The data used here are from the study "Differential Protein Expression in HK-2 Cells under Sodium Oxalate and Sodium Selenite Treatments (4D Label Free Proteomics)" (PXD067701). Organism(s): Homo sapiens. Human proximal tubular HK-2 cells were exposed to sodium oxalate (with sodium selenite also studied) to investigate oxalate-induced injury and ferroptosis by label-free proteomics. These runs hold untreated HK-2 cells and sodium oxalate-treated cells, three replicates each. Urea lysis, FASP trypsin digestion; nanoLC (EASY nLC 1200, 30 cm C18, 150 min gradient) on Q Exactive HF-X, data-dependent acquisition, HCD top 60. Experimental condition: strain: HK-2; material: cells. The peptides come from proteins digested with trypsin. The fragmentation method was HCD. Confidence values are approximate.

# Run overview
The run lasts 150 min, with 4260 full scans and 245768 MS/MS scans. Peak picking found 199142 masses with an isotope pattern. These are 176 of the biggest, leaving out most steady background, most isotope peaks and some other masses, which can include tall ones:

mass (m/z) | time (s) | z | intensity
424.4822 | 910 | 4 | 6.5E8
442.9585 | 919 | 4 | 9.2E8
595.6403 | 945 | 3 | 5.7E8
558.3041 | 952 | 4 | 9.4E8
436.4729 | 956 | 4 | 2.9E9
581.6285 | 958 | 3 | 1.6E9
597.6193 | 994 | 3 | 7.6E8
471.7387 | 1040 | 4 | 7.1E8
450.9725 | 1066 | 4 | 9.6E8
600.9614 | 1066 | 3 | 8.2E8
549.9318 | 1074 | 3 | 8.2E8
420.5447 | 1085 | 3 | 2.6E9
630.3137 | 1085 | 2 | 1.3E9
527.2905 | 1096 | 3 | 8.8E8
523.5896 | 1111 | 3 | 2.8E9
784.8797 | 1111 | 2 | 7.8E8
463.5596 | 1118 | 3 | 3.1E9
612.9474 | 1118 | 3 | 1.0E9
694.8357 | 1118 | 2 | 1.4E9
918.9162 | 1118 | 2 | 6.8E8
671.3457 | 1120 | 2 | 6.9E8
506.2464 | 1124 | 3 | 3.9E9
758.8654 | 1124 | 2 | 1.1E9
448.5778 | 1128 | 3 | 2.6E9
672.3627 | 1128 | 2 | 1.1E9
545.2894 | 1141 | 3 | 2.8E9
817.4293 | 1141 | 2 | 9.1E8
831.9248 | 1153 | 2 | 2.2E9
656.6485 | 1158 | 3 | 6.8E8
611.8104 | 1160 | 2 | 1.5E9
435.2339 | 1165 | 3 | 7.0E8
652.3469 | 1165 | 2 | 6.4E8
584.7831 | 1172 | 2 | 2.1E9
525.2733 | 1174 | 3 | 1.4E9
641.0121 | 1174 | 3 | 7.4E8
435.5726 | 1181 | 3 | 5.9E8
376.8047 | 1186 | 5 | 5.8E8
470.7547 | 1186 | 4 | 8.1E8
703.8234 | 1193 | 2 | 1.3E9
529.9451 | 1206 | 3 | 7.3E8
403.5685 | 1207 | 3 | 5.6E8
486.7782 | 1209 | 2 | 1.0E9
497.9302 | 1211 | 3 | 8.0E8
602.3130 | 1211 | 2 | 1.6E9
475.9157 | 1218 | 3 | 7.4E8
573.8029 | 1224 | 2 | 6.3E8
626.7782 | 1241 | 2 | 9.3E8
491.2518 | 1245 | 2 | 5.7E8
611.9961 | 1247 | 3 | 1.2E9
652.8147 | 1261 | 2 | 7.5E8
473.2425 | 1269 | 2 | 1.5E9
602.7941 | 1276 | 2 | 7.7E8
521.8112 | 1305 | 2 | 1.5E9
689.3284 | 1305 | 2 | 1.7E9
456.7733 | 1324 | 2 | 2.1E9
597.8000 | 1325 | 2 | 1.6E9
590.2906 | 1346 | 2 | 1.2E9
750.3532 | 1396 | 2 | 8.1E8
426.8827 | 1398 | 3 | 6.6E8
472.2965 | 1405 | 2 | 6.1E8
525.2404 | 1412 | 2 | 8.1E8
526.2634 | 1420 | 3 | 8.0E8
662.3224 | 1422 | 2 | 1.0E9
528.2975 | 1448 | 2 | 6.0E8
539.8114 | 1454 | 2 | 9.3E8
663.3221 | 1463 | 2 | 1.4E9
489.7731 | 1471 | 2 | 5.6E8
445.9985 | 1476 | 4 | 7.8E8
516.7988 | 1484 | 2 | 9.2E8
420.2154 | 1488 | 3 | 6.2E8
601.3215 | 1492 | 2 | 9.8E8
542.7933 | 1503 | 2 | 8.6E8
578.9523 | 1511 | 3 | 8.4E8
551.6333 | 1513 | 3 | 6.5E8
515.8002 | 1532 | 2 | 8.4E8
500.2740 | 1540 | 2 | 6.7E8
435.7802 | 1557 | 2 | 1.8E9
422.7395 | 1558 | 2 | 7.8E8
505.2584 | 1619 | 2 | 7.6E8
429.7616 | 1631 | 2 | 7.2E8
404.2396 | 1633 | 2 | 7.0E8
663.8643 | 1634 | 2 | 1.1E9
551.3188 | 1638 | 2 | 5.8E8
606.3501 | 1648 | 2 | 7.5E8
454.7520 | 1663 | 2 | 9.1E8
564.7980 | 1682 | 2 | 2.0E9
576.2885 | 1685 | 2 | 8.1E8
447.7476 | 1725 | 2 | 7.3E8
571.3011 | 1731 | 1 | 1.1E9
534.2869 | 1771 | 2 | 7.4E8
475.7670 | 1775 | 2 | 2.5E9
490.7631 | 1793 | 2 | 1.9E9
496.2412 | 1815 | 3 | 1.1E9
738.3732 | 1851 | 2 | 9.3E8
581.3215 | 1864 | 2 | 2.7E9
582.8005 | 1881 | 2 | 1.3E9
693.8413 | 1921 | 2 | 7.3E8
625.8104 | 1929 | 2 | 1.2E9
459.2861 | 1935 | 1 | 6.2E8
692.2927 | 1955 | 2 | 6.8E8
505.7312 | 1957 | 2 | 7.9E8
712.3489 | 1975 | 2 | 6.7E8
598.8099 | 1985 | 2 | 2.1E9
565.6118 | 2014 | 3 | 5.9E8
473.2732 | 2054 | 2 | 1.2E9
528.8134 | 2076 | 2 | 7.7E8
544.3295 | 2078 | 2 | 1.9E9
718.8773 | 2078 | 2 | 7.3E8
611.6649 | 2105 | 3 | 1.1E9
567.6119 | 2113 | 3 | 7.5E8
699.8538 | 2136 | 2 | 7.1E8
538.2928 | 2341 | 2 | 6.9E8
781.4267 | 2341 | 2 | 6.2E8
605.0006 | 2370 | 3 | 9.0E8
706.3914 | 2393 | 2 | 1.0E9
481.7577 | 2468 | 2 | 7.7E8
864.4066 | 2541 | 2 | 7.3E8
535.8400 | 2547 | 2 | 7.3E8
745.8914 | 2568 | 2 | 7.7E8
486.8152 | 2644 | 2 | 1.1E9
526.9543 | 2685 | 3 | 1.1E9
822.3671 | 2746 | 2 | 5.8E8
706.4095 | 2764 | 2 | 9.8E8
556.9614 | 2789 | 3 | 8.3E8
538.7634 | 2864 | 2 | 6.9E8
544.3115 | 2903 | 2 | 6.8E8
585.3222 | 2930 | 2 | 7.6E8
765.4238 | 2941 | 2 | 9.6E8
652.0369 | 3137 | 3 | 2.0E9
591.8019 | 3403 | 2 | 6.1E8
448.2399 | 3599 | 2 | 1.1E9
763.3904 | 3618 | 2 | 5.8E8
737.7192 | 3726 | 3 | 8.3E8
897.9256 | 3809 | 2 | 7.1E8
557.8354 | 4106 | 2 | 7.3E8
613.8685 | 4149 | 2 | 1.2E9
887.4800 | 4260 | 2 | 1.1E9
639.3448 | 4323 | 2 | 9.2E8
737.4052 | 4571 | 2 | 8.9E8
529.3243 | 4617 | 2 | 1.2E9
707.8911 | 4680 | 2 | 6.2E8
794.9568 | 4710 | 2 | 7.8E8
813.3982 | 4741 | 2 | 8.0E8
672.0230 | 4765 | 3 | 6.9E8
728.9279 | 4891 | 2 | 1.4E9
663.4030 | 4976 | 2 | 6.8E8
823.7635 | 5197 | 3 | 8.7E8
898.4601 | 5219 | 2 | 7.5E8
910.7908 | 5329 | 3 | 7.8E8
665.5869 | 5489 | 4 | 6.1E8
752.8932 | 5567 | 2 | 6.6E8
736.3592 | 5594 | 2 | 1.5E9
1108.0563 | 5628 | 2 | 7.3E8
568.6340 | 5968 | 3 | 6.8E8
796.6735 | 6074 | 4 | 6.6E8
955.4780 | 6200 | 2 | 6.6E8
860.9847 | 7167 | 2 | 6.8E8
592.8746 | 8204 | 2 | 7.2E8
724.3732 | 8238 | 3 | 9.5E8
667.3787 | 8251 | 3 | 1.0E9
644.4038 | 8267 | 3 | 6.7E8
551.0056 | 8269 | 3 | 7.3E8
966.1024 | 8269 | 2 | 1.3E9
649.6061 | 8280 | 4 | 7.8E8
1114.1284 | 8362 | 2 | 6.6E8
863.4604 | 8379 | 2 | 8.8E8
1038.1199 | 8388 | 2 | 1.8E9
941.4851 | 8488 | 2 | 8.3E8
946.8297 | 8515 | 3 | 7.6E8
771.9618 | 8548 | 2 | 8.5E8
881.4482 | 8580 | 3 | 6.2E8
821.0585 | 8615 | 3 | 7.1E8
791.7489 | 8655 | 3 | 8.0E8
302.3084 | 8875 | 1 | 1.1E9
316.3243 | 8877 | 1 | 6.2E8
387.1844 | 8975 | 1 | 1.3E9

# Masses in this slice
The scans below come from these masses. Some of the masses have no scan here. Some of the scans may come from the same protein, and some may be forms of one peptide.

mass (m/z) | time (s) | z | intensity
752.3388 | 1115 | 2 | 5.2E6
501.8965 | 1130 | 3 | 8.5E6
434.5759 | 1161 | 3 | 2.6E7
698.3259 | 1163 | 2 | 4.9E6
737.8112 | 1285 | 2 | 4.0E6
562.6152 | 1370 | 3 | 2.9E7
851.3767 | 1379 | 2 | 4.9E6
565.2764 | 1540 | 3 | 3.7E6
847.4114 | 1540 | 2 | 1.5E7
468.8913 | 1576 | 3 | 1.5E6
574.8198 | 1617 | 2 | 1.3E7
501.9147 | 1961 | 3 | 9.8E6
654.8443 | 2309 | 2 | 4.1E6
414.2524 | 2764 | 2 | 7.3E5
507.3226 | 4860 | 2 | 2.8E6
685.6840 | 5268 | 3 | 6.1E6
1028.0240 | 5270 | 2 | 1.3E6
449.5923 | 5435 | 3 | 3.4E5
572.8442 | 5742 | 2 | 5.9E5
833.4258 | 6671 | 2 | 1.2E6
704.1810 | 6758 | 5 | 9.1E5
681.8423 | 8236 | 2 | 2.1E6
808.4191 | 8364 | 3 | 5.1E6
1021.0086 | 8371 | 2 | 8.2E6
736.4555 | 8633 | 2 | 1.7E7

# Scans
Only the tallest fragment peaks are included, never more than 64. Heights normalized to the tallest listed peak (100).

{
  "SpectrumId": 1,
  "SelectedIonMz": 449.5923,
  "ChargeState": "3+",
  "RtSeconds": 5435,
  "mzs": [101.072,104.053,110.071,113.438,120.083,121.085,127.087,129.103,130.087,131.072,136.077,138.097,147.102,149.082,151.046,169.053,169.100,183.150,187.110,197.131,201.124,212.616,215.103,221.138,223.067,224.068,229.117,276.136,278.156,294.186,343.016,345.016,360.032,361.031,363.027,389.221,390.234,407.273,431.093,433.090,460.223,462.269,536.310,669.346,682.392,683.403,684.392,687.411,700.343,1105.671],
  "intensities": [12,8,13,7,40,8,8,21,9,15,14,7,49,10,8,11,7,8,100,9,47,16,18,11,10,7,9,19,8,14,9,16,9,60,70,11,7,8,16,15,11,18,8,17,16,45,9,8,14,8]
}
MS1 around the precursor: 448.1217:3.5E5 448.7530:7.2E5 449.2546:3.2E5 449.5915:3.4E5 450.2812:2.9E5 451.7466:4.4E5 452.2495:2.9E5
Annotated peaks: -
Best candidate: no reliable match

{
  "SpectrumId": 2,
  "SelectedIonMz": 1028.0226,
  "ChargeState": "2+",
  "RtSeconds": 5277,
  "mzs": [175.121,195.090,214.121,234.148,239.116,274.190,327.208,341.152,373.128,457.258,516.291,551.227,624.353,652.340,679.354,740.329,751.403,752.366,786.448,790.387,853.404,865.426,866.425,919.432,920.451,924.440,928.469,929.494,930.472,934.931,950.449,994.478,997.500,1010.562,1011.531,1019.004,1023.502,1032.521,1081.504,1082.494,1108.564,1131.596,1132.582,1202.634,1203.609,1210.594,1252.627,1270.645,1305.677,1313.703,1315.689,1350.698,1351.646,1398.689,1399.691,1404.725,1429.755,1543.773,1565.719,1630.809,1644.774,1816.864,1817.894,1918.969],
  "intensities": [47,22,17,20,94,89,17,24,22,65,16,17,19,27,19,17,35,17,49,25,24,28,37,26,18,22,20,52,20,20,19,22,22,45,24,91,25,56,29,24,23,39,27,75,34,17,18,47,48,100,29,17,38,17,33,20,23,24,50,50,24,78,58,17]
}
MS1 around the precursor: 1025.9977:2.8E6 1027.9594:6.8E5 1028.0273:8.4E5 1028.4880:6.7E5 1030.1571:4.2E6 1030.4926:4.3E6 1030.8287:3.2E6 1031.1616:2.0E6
Annotated peaks:
y1: 175.121
y2: 274.190
y6: 790.387
y7: 919.432
y8: 1032.521
y9: 1131.596
y10: 1202.634
y11: 1315.689
y12: 1429.755
y13: 1543.773
y14: 1630.809
b2: 239.116
b6: 740.329
b7: 853.404
b8: 924.440
b9: 1023.502
prec-H2O^2+: 1019.004
Best candidate: HTWSNNLAVLEC[Carbamidomethyl]LQDVR (0.99)
Protein: Golgi apparatus protein 1 (GLG1, Q92896)

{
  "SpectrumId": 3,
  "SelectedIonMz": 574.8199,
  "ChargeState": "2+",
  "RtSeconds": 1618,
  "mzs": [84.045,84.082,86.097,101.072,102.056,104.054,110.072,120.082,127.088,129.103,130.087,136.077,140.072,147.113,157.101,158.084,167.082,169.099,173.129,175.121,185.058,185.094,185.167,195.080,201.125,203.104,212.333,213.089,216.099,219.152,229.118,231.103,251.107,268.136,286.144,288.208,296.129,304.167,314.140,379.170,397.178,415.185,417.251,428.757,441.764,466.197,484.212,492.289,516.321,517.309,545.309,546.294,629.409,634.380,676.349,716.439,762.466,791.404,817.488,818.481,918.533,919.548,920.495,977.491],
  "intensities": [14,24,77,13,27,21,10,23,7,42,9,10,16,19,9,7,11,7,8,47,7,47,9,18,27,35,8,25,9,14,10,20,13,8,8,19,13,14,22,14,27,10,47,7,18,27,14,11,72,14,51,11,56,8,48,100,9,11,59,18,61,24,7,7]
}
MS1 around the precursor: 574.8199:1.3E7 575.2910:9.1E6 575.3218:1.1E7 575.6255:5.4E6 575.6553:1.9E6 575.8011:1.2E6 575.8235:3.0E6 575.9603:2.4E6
Annotated peaks:
y1: 175.121
y2: 304.167
y3: 417.251
y4: 516.321
y5: 629.409
y6: 716.439
y7: 817.488
y8: 918.533
b2: 231.103
b2-H2O: 213.089
b3-H2O: 314.140
b4-H2O: 415.185
a1: 102.056
a2: 203.104
internal SL-CO: 173.129
internal SL: 201.125
imm E-H2O: 84.045
imm L/I: 86.097
Best candidate: ETTTSLVLER (0.99)
Protein: Single-stranded DNA-binding protein, mitochondrial (SSBP1, Q04837)

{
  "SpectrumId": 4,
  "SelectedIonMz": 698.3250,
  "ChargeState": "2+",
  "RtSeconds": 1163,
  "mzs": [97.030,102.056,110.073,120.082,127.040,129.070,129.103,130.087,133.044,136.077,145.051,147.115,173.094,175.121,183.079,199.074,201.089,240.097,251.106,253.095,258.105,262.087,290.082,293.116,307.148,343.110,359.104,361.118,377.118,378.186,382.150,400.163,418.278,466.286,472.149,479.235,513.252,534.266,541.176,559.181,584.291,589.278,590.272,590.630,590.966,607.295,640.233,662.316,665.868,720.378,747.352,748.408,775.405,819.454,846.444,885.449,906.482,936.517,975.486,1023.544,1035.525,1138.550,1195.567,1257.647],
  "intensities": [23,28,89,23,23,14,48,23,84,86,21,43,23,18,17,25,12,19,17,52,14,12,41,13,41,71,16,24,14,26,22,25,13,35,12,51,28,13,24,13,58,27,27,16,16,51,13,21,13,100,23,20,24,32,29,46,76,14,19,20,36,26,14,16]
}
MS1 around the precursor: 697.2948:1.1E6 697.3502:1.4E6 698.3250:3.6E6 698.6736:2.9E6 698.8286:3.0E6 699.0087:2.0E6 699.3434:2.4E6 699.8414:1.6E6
Annotated peaks:
y1: 147.115
y2: 307.148
y3: 378.186
y4: 479.235
y5: 607.295
y6: 720.378
y7: 819.454
y8: 906.482
y9: 1035.525
y10: 1195.567
b2: 201.089
b3: 361.118
y1-H2O: 129.103
y1-NH3: 130.087
y5-H2O: 589.278
y5-NH3: 590.272
b2-H2O: 183.079
b3-H2O: 343.110
b4-H2O: 472.149
b5-H2O: 559.181
a1: 102.056
a2: 173.094
internal C[Carbamidomethyl]ES-H2O: 359.104
internal C[Carbamidomethyl]ES: 377.118
imm C(cam): 133.044
Best candidate: EAC[Carbamidomethyl]ESVIQTAC[Carbamidomethyl]K (0.99)
Protein: Golgi apparatus protein 1 (GLG1, Q92896)

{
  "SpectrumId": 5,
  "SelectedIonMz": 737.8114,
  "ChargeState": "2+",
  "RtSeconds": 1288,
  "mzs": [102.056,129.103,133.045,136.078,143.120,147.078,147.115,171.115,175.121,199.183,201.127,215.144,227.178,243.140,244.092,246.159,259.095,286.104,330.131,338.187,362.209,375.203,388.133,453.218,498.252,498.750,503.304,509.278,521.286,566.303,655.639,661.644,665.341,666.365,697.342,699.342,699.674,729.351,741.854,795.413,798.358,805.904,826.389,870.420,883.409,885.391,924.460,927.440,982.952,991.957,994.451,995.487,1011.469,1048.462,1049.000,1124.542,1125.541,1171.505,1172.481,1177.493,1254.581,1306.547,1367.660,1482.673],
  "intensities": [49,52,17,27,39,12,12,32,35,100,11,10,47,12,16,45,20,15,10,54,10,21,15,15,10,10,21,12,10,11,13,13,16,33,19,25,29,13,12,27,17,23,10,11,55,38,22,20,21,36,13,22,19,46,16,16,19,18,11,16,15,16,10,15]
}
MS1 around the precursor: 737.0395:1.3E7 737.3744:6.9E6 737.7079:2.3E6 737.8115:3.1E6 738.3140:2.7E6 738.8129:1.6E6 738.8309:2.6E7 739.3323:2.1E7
Annotated peaks:
y1: 175.121
y2: 338.187
y3: 453.218
y4: 566.303
y5: 697.342
y6: 826.389
y7: 883.409
y8: 1011.469
y9: 1171.505
y8-NH3: 994.451
b3-H2O: 286.104
a2: 147.078
imm E: 102.056
imm C(cam): 133.045
imm Y: 136.078
Best candidate: SSEC[Carbamidomethyl]QGEMLDYR (0.99)
Protein: Golgi apparatus protein 1 (GLG1, Q92896)

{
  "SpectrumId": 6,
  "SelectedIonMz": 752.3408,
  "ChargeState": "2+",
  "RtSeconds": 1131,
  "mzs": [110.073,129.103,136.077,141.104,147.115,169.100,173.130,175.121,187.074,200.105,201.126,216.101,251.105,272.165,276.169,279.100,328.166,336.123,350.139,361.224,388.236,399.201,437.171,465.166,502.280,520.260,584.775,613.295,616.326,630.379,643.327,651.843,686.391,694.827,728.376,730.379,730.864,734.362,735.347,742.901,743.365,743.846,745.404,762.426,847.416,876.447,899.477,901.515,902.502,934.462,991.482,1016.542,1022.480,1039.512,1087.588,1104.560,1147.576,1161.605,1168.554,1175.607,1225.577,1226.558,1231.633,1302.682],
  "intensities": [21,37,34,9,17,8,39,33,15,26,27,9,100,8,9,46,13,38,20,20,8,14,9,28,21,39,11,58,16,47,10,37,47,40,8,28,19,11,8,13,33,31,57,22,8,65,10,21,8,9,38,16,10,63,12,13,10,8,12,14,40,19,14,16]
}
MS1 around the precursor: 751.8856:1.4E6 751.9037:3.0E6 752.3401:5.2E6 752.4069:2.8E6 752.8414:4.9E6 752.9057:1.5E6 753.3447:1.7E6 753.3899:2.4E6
Annotated peaks:
y1: 175.121
y3: 388.236
y4: 502.280
y5: 630.379
y6: 745.404
y7: 876.447
y8: 1039.512
y8^2+: 520.260
y9: 1168.554
y9^2+: 584.775
y10: 1225.577
y10^2+: 613.295
y11^2+: 694.827
b2: 279.100
b3: 336.123
b4: 465.166
y6-NH3: 728.376
y8-NH3: 1022.480
a2: 251.105
a4: 437.171
internal GE: 187.074
internal NNV: 328.166
internal YGE: 350.139
imm Y: 136.077
Best candidate: DYGEYMDKNNVR (0.99)
Protein: Single-stranded DNA-binding protein, mitochondrial (SSBP1, Q04837)

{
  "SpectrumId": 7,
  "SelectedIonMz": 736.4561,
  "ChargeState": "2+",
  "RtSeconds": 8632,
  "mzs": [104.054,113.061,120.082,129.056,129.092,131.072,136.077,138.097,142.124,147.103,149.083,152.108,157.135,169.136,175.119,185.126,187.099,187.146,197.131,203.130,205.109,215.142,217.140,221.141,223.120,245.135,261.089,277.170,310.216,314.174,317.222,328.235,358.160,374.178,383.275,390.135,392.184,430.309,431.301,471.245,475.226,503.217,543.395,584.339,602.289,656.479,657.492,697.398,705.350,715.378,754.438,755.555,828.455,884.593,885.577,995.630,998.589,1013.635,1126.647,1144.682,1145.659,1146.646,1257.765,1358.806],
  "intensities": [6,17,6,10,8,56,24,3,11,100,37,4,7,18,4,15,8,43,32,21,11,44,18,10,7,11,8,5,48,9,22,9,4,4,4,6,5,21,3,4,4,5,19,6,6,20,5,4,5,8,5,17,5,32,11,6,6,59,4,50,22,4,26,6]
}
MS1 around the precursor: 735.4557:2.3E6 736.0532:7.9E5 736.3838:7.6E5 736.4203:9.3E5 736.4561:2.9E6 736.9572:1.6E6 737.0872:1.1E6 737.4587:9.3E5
Annotated peaks:
y3: 317.222
y4: 430.309
y5: 543.395
y6: 656.479
y7: 755.555
y8: 884.593
y9: 1013.635
y10: 1144.682
y11: 1257.765
y12: 1358.806
b2: 215.142
y9-H2O: 995.630
b2-H2O: 197.131
b3-H2O: 310.216
a2: 187.146
internal LM-CO: 217.140
internal LM: 245.135
internal LME: 374.178
internal MEE: 390.135
internal TLME: 475.226
imm M: 104.054
Best candidate: LTLMEEVLLLGLK (0.99)
Protein: Golgi phosphoprotein 3 (GOLPH3, Q9H4A6) (or a close relative)

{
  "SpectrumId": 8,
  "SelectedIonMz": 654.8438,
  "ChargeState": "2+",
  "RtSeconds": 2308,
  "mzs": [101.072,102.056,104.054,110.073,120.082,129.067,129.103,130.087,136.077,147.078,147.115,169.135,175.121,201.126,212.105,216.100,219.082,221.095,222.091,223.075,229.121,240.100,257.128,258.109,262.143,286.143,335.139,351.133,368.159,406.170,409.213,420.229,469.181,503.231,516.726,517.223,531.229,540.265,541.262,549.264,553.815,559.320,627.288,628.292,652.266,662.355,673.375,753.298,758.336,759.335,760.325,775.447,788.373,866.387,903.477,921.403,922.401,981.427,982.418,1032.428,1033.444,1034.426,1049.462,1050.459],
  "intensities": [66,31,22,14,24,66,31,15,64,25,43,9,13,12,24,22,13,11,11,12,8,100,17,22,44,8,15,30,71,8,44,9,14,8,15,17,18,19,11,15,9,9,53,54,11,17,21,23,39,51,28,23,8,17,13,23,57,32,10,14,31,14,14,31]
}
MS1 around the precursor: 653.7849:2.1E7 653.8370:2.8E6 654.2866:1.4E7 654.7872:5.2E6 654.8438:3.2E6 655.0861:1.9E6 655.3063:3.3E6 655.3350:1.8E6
Annotated peaks:
y1: 147.115
y3: 420.229
y4: 549.264
y5: 662.355
y6: 775.447
b2: 221.095
b3: 335.139
b4: 406.170
b9: 1049.462
y1-H2O: 129.103
y1-NH3: 130.087
b9-NH3: 1032.428
imm Q: 101.072
imm E: 102.056
imm Y: 136.077
Best candidate: YGNAQIIEC[Carbamidomethyl]LK (0.98)
Protein: Golgi apparatus protein 1 (GLG1, Q92896)

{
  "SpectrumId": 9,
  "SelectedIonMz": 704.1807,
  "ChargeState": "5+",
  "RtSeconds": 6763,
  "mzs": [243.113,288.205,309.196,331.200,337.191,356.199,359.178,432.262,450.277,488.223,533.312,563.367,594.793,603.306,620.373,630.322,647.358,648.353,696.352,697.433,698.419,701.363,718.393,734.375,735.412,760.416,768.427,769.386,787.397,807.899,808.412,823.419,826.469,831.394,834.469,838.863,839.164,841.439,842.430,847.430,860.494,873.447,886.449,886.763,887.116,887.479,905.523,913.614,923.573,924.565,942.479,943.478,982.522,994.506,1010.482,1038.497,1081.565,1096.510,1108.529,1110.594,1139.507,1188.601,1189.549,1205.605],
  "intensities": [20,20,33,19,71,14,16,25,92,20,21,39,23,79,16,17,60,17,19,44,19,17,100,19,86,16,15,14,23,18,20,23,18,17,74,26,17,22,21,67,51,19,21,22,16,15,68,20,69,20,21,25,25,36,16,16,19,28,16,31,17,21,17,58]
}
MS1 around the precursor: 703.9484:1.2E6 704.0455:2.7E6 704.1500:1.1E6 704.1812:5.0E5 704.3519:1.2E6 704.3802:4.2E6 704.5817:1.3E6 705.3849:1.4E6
Annotated peaks:
y6: 769.386
y13^2+: 787.397
y15^2+: 873.447
y19^2+: 1081.565
y24^3+: 886.449
b7: 697.433
b8: 860.494
b14-NH3^2+: 718.393
Best candidate: KVDIAGIYPPVTTPFTATAEVDYGKLEENLHK (0.60)
Protein: 4-hydroxy-2-oxoglutarate aldolase, mitochondrial (HOGA1, Q86XE5), if the peptide is right

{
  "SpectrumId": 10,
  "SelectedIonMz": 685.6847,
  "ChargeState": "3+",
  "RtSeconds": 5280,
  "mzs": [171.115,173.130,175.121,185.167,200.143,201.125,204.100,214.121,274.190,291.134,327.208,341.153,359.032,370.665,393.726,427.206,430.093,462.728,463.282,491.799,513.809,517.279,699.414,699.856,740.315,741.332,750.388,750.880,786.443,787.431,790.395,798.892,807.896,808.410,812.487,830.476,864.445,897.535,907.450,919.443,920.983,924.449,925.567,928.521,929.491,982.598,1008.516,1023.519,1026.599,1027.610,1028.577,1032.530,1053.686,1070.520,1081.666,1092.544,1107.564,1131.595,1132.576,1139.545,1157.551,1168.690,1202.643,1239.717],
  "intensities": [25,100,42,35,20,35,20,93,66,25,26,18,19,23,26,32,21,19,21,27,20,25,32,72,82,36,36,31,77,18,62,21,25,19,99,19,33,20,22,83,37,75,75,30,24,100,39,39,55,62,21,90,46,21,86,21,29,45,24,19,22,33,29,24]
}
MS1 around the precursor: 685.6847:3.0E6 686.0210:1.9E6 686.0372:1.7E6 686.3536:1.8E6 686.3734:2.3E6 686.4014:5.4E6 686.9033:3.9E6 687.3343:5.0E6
Same neutral mass as scan 2, at another charge and at about the same time. Recurring here: scan 2's b9, y1, y2, y6, y7, y8, y9 and y10.
Annotated peaks:
y1: 175.121
y2: 274.190
y4: 517.279
y6: 790.395
y7: 919.443
y8: 1032.530
y9: 1131.595
y10: 1202.643
b6: 740.315
b6^2+: 370.665
b7^2+: 427.206
b8: 924.449
b8^2+: 462.728
b9: 1023.519
b3-H2O^2+: 204.100
Best candidate: HTWSNNLAVLEC[Carbamidomethyl]LQDVR (0.99)
Protein: Golgi apparatus protein 1 (GLG1, Q92896)

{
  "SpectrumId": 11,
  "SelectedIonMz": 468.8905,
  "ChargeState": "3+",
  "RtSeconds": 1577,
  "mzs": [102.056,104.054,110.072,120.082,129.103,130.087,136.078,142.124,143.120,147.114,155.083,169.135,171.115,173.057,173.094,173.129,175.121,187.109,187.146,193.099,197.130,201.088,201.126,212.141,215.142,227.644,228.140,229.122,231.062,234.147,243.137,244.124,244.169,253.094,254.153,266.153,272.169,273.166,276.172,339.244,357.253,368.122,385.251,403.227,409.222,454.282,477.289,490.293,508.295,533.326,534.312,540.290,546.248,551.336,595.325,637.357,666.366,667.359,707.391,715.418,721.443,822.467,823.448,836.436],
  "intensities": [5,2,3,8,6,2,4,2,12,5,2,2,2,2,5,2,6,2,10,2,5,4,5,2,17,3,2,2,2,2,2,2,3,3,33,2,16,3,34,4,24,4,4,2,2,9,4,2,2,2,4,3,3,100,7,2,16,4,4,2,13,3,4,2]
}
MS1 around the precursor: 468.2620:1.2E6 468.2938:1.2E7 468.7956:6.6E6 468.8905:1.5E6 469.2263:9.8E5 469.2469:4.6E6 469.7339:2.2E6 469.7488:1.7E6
Annotated peaks:
y1: 175.121
y3: 403.227
y4: 540.290
y9^2+: 546.248
b2: 201.088
a2: 173.094
imm E: 102.056
imm H: 110.072
imm F: 120.082
Best candidate: AELSSDDFHLDR (0.45)
Protein: Golgi apparatus protein 1 (GLG1, Q92896), if the peptide is right

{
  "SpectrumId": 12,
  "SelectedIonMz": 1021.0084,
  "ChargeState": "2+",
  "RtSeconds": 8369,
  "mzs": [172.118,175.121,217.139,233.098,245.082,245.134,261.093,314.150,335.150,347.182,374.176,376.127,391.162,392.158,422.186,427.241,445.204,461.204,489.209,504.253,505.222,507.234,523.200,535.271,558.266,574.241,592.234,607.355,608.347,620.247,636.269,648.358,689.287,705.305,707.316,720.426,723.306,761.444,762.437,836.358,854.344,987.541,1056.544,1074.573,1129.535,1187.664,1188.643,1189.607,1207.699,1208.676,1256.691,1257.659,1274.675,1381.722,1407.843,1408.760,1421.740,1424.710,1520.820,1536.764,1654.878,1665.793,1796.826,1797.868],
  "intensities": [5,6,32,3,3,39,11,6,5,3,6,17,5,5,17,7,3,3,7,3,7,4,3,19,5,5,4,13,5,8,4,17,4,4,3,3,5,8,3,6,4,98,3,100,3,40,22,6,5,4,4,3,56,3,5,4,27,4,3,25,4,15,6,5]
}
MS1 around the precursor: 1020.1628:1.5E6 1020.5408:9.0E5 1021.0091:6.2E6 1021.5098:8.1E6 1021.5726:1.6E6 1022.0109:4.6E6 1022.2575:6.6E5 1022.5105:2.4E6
Annotated peaks:
y1: 175.121
y2: 335.150
y3: 422.186
y4: 535.271
y5: 648.358
y6: 761.444
y8: 987.541
y9: 1074.573
y10: 1187.664
y11: 1274.675
y12: 1421.740
y13: 1536.764
y14: 1665.793
y15: 1796.826
b2: 245.134
b4: 505.222
b5: 620.247
b7: 854.344
y9-H2O: 1056.544
y11-H2O: 1256.691
y11-NH3: 1257.659
a2: 217.139
internal ME-CO: 233.098
internal ME: 261.093
internal LME: 374.176
internal LMED: 489.209
Best candidate: MLMEDFSLSPEIILSC[Carbamidomethyl]R (0.99)
Protein: Golgi apparatus protein 1 (GLG1, Q92896)

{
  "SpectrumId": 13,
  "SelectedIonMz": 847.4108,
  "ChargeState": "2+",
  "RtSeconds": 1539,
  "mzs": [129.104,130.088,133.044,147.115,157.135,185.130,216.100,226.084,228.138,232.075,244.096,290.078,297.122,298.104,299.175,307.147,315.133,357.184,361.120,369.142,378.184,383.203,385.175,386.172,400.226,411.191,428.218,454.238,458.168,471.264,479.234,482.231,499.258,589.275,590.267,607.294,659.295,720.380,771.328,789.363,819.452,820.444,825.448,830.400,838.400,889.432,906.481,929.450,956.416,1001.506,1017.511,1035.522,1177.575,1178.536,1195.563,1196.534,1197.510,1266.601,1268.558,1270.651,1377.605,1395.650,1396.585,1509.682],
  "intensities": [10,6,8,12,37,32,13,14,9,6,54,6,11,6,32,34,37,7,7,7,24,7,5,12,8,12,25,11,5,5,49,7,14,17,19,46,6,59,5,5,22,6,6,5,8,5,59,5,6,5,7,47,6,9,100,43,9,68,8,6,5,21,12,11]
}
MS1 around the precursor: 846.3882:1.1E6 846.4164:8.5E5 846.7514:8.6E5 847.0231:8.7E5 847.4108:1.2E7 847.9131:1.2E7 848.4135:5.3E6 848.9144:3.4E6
Relative to scan 4, the neutral mass is about 298.17 Da heavier. The peaks in common include that scan's y3, y4, y5, y6, y7, y8, y9 and y10. Shifted by that mass: that scan's b2 to 499.258 (b5 here), b3 to 659.295 (b6 here).
Annotated peaks:
y1: 147.115
y2: 307.147
y3: 378.184
y4: 479.234
y5: 607.294
y6: 720.380
y7: 819.452
y8: 906.481
y9: 1035.522
y10: 1195.563
y11: 1266.601
y12: 1395.650
y13: 1509.682
b2: 185.130
b3: 299.175
b4: 428.218
b5: 499.258
b6: 659.295
y1-H2O: 129.104
y1-NH3: 130.088
y5-NH3: 590.267
y9-H2O: 1017.511
y10-NH3: 1178.536
b4-NH3: 411.191
b5-NH3: 482.231
b9-H2O: 956.416
a2: 157.135
a4: 400.226
a5: 471.264
prec-H2O^2+: 838.400
internal NE-CO: 216.100
internal NE-H2O: 226.084
internal LN: 228.138
internal NE: 244.096
internal NEA-H2O: 297.122
internal NEA: 315.133
internal LNE: 357.184
internal EAC[Carbamidomethyl]: 361.120
imm C(cam): 133.044
Best candidate: ALNEAC[Carbamidomethyl]ESVIQTAC[Carbamidomethyl]K (0.99)
Protein: Golgi apparatus protein 1 (GLG1, Q92896)

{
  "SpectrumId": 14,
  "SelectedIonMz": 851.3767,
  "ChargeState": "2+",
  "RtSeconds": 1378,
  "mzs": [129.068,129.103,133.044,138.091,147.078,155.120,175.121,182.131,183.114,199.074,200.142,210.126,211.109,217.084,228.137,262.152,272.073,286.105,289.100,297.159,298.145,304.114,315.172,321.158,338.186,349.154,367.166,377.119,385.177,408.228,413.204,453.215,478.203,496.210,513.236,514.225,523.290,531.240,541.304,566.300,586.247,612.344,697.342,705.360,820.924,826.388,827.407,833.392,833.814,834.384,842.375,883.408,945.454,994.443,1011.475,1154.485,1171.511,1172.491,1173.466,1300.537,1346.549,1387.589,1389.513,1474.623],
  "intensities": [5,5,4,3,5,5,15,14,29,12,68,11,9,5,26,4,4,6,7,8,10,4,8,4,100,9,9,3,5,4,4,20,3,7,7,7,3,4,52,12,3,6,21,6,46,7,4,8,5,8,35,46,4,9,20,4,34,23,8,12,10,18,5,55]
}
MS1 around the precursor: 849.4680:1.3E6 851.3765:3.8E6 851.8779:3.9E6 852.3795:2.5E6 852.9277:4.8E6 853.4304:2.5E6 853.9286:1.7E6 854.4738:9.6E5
Compared with scan 5, the neutral mass is about 227.13 Da heavier. Shared peaks include scan 5's y2, y3, y4, y5, y6, y7, y8 and y9.
Annotated peaks:
y1: 175.121
y2: 338.186
y3: 453.215
y4: 566.300
y5: 697.342
y6: 826.388
y7: 883.408
y8: 1011.475
y9: 1171.511
y10: 1300.537
y11: 1387.589
y12: 1474.623
b2: 228.137
b3: 315.172
y2-NH3: 321.158
y8-NH3: 994.443
b2-H2O: 210.126
b2-NH3: 211.109
b3-H2O: 297.159
b3-NH3: 298.145
b4-NH3: 385.177
b5-H2O: 513.236
b5-NH3: 514.225
b12-H2O: 1346.549
a2: 200.142
prec-H2O^2+: 842.375
internal SE-H2O: 199.074
internal SE: 217.084
internal C[Carbamidomethyl]Q: 289.100
internal SEC[Carbamidomethyl]: 377.119
imm C(cam): 133.044
Best candidate: QVSSEC[Carbamidomethyl]QGEMLDYR (0.99)
Protein: Golgi apparatus protein 1 (GLG1, Q92896)

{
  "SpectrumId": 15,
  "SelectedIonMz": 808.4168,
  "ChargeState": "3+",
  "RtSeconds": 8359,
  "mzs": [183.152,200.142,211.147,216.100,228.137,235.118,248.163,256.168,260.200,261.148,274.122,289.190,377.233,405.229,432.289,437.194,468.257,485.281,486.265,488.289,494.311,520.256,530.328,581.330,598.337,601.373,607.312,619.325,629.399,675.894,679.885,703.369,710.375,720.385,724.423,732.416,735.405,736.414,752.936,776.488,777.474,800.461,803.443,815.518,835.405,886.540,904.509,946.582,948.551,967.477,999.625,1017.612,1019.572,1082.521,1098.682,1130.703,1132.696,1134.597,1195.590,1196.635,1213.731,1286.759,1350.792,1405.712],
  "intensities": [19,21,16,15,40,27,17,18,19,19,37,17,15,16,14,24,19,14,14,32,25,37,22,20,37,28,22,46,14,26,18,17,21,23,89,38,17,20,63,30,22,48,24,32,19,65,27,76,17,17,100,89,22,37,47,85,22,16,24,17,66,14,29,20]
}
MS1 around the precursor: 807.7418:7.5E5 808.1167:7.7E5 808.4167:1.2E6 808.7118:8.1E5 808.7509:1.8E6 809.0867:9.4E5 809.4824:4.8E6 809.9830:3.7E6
Annotated peaks:
y2: 248.163
y4: 432.289
y6: 710.375
y8: 967.477
y9: 1082.521
y10: 1195.590
y12: 1405.712
y12^2+: 703.369
b5: 486.265
Best candidate: ASDVLENAFAPLLDEQYDLATK (0.90)
Protein: Golgi phosphoprotein 3 (GOLPH3, Q9H4A6)

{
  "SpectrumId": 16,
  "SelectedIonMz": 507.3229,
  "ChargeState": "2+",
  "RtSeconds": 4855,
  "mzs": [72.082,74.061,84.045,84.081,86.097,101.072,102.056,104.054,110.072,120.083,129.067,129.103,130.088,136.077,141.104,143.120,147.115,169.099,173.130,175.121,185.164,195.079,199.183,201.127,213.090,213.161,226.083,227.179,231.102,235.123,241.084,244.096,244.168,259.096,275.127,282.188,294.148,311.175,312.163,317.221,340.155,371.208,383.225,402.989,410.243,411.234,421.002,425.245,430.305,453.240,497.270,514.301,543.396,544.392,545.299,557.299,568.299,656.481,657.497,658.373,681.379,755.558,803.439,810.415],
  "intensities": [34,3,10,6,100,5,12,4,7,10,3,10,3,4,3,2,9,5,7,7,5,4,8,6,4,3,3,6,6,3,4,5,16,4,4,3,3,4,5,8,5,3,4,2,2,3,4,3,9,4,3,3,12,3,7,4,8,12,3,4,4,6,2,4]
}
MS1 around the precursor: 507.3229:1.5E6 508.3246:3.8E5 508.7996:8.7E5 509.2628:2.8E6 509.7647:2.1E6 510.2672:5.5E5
Relative to scan 7, the neutral mass is about 458.27 Da lighter. Shared peaks include that scan's y3, y4, y5, y6 and y7.
Annotated peaks:
y1: 147.115
y3: 317.221
y4: 430.305
y5: 543.396
y6: 656.481
y7: 755.558
b2: 259.096
y1-H2O: 129.103
y1-NH3: 130.088
b2-H2O: 241.084
b3-H2O: 340.155
b4-H2O: 453.240
a1: 102.056
a2: 231.102
internal LL-CO: 199.183
internal VL: 213.161
internal LL: 227.179
imm V: 72.082
imm E-H2O: 84.045
imm K-NH3: 84.081
imm L/I: 86.097
Best candidate: EEVLLLGLK (0.99)
Protein: Golgi phosphoprotein 3 (GOLPH3, Q9H4A6) (or a close relative)

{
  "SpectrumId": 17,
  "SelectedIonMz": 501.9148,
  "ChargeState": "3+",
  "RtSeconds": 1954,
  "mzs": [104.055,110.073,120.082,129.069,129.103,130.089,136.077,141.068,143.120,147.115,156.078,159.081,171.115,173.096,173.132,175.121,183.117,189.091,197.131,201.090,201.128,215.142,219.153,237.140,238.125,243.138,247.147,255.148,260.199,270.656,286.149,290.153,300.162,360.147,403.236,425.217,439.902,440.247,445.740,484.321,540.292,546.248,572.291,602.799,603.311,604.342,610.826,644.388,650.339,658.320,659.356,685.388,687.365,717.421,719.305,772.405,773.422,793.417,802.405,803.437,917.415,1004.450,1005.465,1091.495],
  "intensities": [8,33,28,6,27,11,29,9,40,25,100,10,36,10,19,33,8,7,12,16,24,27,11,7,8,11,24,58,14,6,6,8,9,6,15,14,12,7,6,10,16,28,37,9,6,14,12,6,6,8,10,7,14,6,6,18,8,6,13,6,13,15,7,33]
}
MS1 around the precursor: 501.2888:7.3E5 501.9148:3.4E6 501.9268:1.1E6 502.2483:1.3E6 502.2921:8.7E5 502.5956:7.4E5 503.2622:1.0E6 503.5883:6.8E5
Annotated peaks:
y1: 175.121
y2: 290.153
y3: 403.236
y4: 540.292
y5: 687.365
y6: 802.405
y7: 917.415
y8: 1004.450
y9: 1091.495
y9^2+: 546.248
y10^2+: 602.799
b2: 171.115
b3: 300.162
a2: 143.120
imm H: 110.073
imm F: 120.082
Best candidate: VAELSSDDFHLDR (0.99)
Protein: Golgi apparatus protein 1 (GLG1, Q92896)

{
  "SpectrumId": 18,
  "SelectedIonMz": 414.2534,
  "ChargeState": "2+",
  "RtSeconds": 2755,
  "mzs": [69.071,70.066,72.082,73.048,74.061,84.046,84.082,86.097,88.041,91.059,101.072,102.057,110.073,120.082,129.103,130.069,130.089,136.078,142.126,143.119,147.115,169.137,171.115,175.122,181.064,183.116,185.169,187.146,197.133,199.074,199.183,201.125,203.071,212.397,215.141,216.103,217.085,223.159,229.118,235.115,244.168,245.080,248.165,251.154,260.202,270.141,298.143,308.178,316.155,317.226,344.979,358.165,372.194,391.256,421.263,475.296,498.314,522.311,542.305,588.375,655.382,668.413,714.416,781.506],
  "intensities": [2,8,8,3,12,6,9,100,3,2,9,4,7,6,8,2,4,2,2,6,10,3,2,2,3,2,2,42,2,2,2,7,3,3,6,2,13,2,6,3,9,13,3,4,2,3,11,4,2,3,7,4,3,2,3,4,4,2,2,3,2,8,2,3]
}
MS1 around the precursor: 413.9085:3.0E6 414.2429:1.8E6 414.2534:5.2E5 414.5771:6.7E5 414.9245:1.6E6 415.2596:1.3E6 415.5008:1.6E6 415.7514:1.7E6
Annotated peaks:
y1: 147.115
y2: 244.168
y6: 714.416
b3: 358.165
y1-H2O: 129.103
y1-NH3: 130.089
a2: 201.125
imm P: 70.066
imm E-H2O: 84.046
imm K-NH3: 84.082
imm L/I: 86.097
imm D: 88.041
imm E: 102.057
Best candidate: IDELIPK (0.65)
Protein: Ankyrin repeat domain-containing protein 17 (ANKRD17, O75179), if the peptide is right

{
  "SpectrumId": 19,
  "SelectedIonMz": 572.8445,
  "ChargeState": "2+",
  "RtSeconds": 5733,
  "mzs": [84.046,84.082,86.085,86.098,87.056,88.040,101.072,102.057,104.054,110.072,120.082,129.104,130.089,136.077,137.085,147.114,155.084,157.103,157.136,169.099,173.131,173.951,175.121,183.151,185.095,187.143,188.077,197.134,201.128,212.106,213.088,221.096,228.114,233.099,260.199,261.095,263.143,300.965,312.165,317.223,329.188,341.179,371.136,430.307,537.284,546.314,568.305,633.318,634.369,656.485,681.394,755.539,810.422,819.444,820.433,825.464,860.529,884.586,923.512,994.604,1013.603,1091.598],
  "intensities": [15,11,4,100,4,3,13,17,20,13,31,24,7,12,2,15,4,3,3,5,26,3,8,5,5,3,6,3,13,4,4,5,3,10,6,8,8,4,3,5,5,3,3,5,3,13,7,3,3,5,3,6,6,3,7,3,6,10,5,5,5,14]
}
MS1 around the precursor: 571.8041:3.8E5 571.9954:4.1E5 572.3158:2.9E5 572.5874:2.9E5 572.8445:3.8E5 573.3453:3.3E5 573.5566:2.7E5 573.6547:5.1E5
Relative to scan 16, this peptide measures about 131.04 Da heavier. Shared peaks include that scan's y1, y3, y4 and y6.
Annotated peaks:
y1: 147.114
y2: 260.199
y3: 317.223
y4: 430.307
y6: 656.485
y7: 755.539
y8: 884.586
b2: 261.095
y1-H2O: 129.104
y1-NH3: 130.089
a2: 233.099
imm E-H2O: 84.046
imm K-NH3: 84.082
imm L/I: 86.098
imm E: 102.057
imm M: 104.054
Best candidate: MEEVLLLGLK (0.90)
Protein: Golgi phosphoprotein 3 (GOLPH3, Q9H4A6) (or a close relative)

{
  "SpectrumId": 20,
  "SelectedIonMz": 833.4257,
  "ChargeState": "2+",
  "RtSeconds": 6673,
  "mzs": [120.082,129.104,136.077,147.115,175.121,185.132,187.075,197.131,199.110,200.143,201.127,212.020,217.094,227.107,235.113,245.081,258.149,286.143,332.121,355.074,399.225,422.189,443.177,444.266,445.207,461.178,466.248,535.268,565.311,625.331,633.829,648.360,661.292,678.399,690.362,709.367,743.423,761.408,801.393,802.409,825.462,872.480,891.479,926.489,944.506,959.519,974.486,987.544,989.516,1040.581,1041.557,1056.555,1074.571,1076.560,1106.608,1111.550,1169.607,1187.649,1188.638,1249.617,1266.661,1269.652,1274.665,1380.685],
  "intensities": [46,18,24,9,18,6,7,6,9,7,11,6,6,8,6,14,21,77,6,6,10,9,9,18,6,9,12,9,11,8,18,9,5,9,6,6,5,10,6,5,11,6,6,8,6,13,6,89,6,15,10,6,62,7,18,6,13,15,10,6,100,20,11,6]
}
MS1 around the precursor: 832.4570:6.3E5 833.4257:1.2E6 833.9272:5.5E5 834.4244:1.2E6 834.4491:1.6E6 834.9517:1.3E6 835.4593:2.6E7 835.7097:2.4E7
Compared with scan 12, the neutral mass is about 375.17 Da lighter. Shared peaks include that scan's y1, y3, y4, y5, y8, y9, y10 and y11. Shifted by that mass: that scan's b5 to 245.081 (b2 here).
Annotated peaks:
y1: 175.121
y3: 422.189
y4: 535.268
y5: 648.360
y8: 987.544
y9: 1074.571
y10: 1187.649
y11: 1274.665
b2: 245.081
y6-H2O: 743.423
y7-H2O: 872.480
y9-H2O: 1056.555
b4-H2O: 461.178
b6-H2O: 661.292
imm F: 120.082
Best candidate: EDFSLSPEIILSC[Carbamidomethyl]R (0.99)
Protein: Golgi apparatus protein 1 (GLG1, Q92896)

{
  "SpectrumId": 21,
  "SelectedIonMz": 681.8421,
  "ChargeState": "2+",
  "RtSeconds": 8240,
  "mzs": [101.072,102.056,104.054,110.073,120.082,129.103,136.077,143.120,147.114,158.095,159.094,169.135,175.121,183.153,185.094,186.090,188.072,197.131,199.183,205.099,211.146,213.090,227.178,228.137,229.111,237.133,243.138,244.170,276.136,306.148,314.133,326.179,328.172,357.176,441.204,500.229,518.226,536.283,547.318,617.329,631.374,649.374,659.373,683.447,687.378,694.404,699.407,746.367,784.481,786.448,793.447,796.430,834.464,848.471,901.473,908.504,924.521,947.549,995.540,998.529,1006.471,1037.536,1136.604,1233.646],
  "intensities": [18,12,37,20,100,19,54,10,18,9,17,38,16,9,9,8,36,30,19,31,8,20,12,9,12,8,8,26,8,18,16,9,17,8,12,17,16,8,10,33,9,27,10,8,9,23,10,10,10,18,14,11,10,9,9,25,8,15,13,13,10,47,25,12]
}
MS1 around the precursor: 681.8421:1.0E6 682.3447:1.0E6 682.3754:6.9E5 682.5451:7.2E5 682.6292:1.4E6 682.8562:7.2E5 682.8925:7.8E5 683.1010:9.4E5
Annotated peaks:
y1: 205.099
y2: 306.148
y4: 518.226
y8: 1006.471
b2: 185.094
b4: 357.176
b6: 617.329
b7: 746.367
a3: 228.137
internal PDT: 314.133
imm E: 102.056
imm F: 120.082
imm W: 159.094
Best candidate: SPATLFEVPDTW (0.85)
Protein: Poly(A)-specific ribonuclease PARN (PARN, O95453)

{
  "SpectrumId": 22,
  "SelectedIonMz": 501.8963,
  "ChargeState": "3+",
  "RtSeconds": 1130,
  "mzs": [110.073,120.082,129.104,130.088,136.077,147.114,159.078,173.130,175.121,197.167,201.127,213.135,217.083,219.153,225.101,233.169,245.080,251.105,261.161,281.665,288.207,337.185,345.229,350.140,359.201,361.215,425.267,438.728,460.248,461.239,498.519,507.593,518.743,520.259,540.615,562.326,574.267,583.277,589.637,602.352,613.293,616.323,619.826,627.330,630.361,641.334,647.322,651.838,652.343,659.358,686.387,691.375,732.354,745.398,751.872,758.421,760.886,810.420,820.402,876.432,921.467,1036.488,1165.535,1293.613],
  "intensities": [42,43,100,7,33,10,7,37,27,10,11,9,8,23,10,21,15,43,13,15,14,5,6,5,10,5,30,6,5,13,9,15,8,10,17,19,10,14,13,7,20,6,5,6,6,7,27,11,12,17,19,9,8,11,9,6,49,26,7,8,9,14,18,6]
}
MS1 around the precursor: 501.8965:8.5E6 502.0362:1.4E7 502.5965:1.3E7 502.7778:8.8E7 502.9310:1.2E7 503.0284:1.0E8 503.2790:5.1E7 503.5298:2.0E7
The same neutral mass as scan 6, at another charge and at about the same time. The peaks in common include that scan's y1, y6, y7, y8^2+ and y10^2+.
Annotated peaks:
y1: 175.121
y5: 630.361
y6: 745.398
y7: 876.432
y7^2+: 438.728
y8^2+: 520.259
y10^2+: 613.293
a2: 251.105
imm Y: 136.077
Best candidate: DYGEYMDKNNVR (0.85)
Protein: Single-stranded DNA-binding protein, mitochondrial (SSBP1, Q04837)

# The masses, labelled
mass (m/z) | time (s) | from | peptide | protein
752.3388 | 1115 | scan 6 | DYGEYMDKNNVR | SSBP1
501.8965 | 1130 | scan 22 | DYGEYMDKNNVR | SSBP1
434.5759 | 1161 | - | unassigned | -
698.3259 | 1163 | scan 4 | EAC[Carbamidomethyl]ESVIQTAC[Carbamidomethyl]K | GLG1
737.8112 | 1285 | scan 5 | SSEC[Carbamidomethyl]QGEMLDYR | GLG1
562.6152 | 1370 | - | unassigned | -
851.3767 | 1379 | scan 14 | QVSSEC[Carbamidomethyl]QGEMLDYR | GLG1
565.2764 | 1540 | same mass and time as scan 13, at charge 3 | ALNEAC[Carbamidomethyl]ESVIQTAC[Carbamidomethyl]K | GLG1
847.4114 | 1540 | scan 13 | ALNEAC[Carbamidomethyl]ESVIQTAC[Carbamidomethyl]K | GLG1
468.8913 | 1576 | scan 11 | AELSSDDFHLDR (only a guess) | GLG1, if the peptide is right
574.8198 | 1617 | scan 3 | ETTTSLVLER | SSBP1
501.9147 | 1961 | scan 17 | VAELSSDDFHLDR | GLG1
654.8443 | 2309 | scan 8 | YGNAQIIEC[Carbamidomethyl]LK | GLG1
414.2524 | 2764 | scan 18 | IDELIPK (uncertain) | ANKRD17, if the peptide is right
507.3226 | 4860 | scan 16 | EEVLLLGLK | GOLPH3 (or a close relative)
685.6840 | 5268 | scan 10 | HTWSNNLAVLEC[Carbamidomethyl]LQDVR | GLG1
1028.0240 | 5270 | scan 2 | HTWSNNLAVLEC[Carbamidomethyl]LQDVR | GLG1
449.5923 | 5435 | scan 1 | unassigned | -
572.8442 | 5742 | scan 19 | MEEVLLLGLK | GOLPH3 (or a close relative)
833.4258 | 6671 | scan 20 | EDFSLSPEIILSC[Carbamidomethyl]R | GLG1
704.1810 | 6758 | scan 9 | KVDIAGIYPPVTTPFTATAEVDYGKLEENLHK (uncertain) | HOGA1, if the peptide is right
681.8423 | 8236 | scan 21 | SPATLFEVPDTW | PARN
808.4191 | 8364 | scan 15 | ASDVLENAFAPLLDEQYDLATK | GOLPH3
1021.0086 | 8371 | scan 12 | MLMEDFSLSPEIILSC[Carbamidomethyl]R | GLG1
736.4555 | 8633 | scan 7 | LTLMEEVLLLGLK | GOLPH3 (or a close relative)

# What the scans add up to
- Scans 2, 4, 5, 8, 10, 12, 13, 14, 17 and 20: 9 peptides of Golgi apparatus protein 1 (GLG1, Q92896). These scans cover residues 129-145, 298-310, 414-427, 429-445, 502-516 and 839-849 of its 1179 residues. Scan 11 may belong here too.
- Scans 3, 6 and 22: 2 peptides of Single-stranded DNA-binding protein, mitochondrial (SSBP1, Q04837). These scans cover residues 19-28 and 115-126 of its 148 residues.
- Scans 7, 15, 16 and 19: 4 peptides of Golgi phosphoprotein 3 (GOLPH3, Q9H4A6). These scans cover residues 60-72 and 245-266 of its 298 residues. 3 of the peptides could also come from a close relative.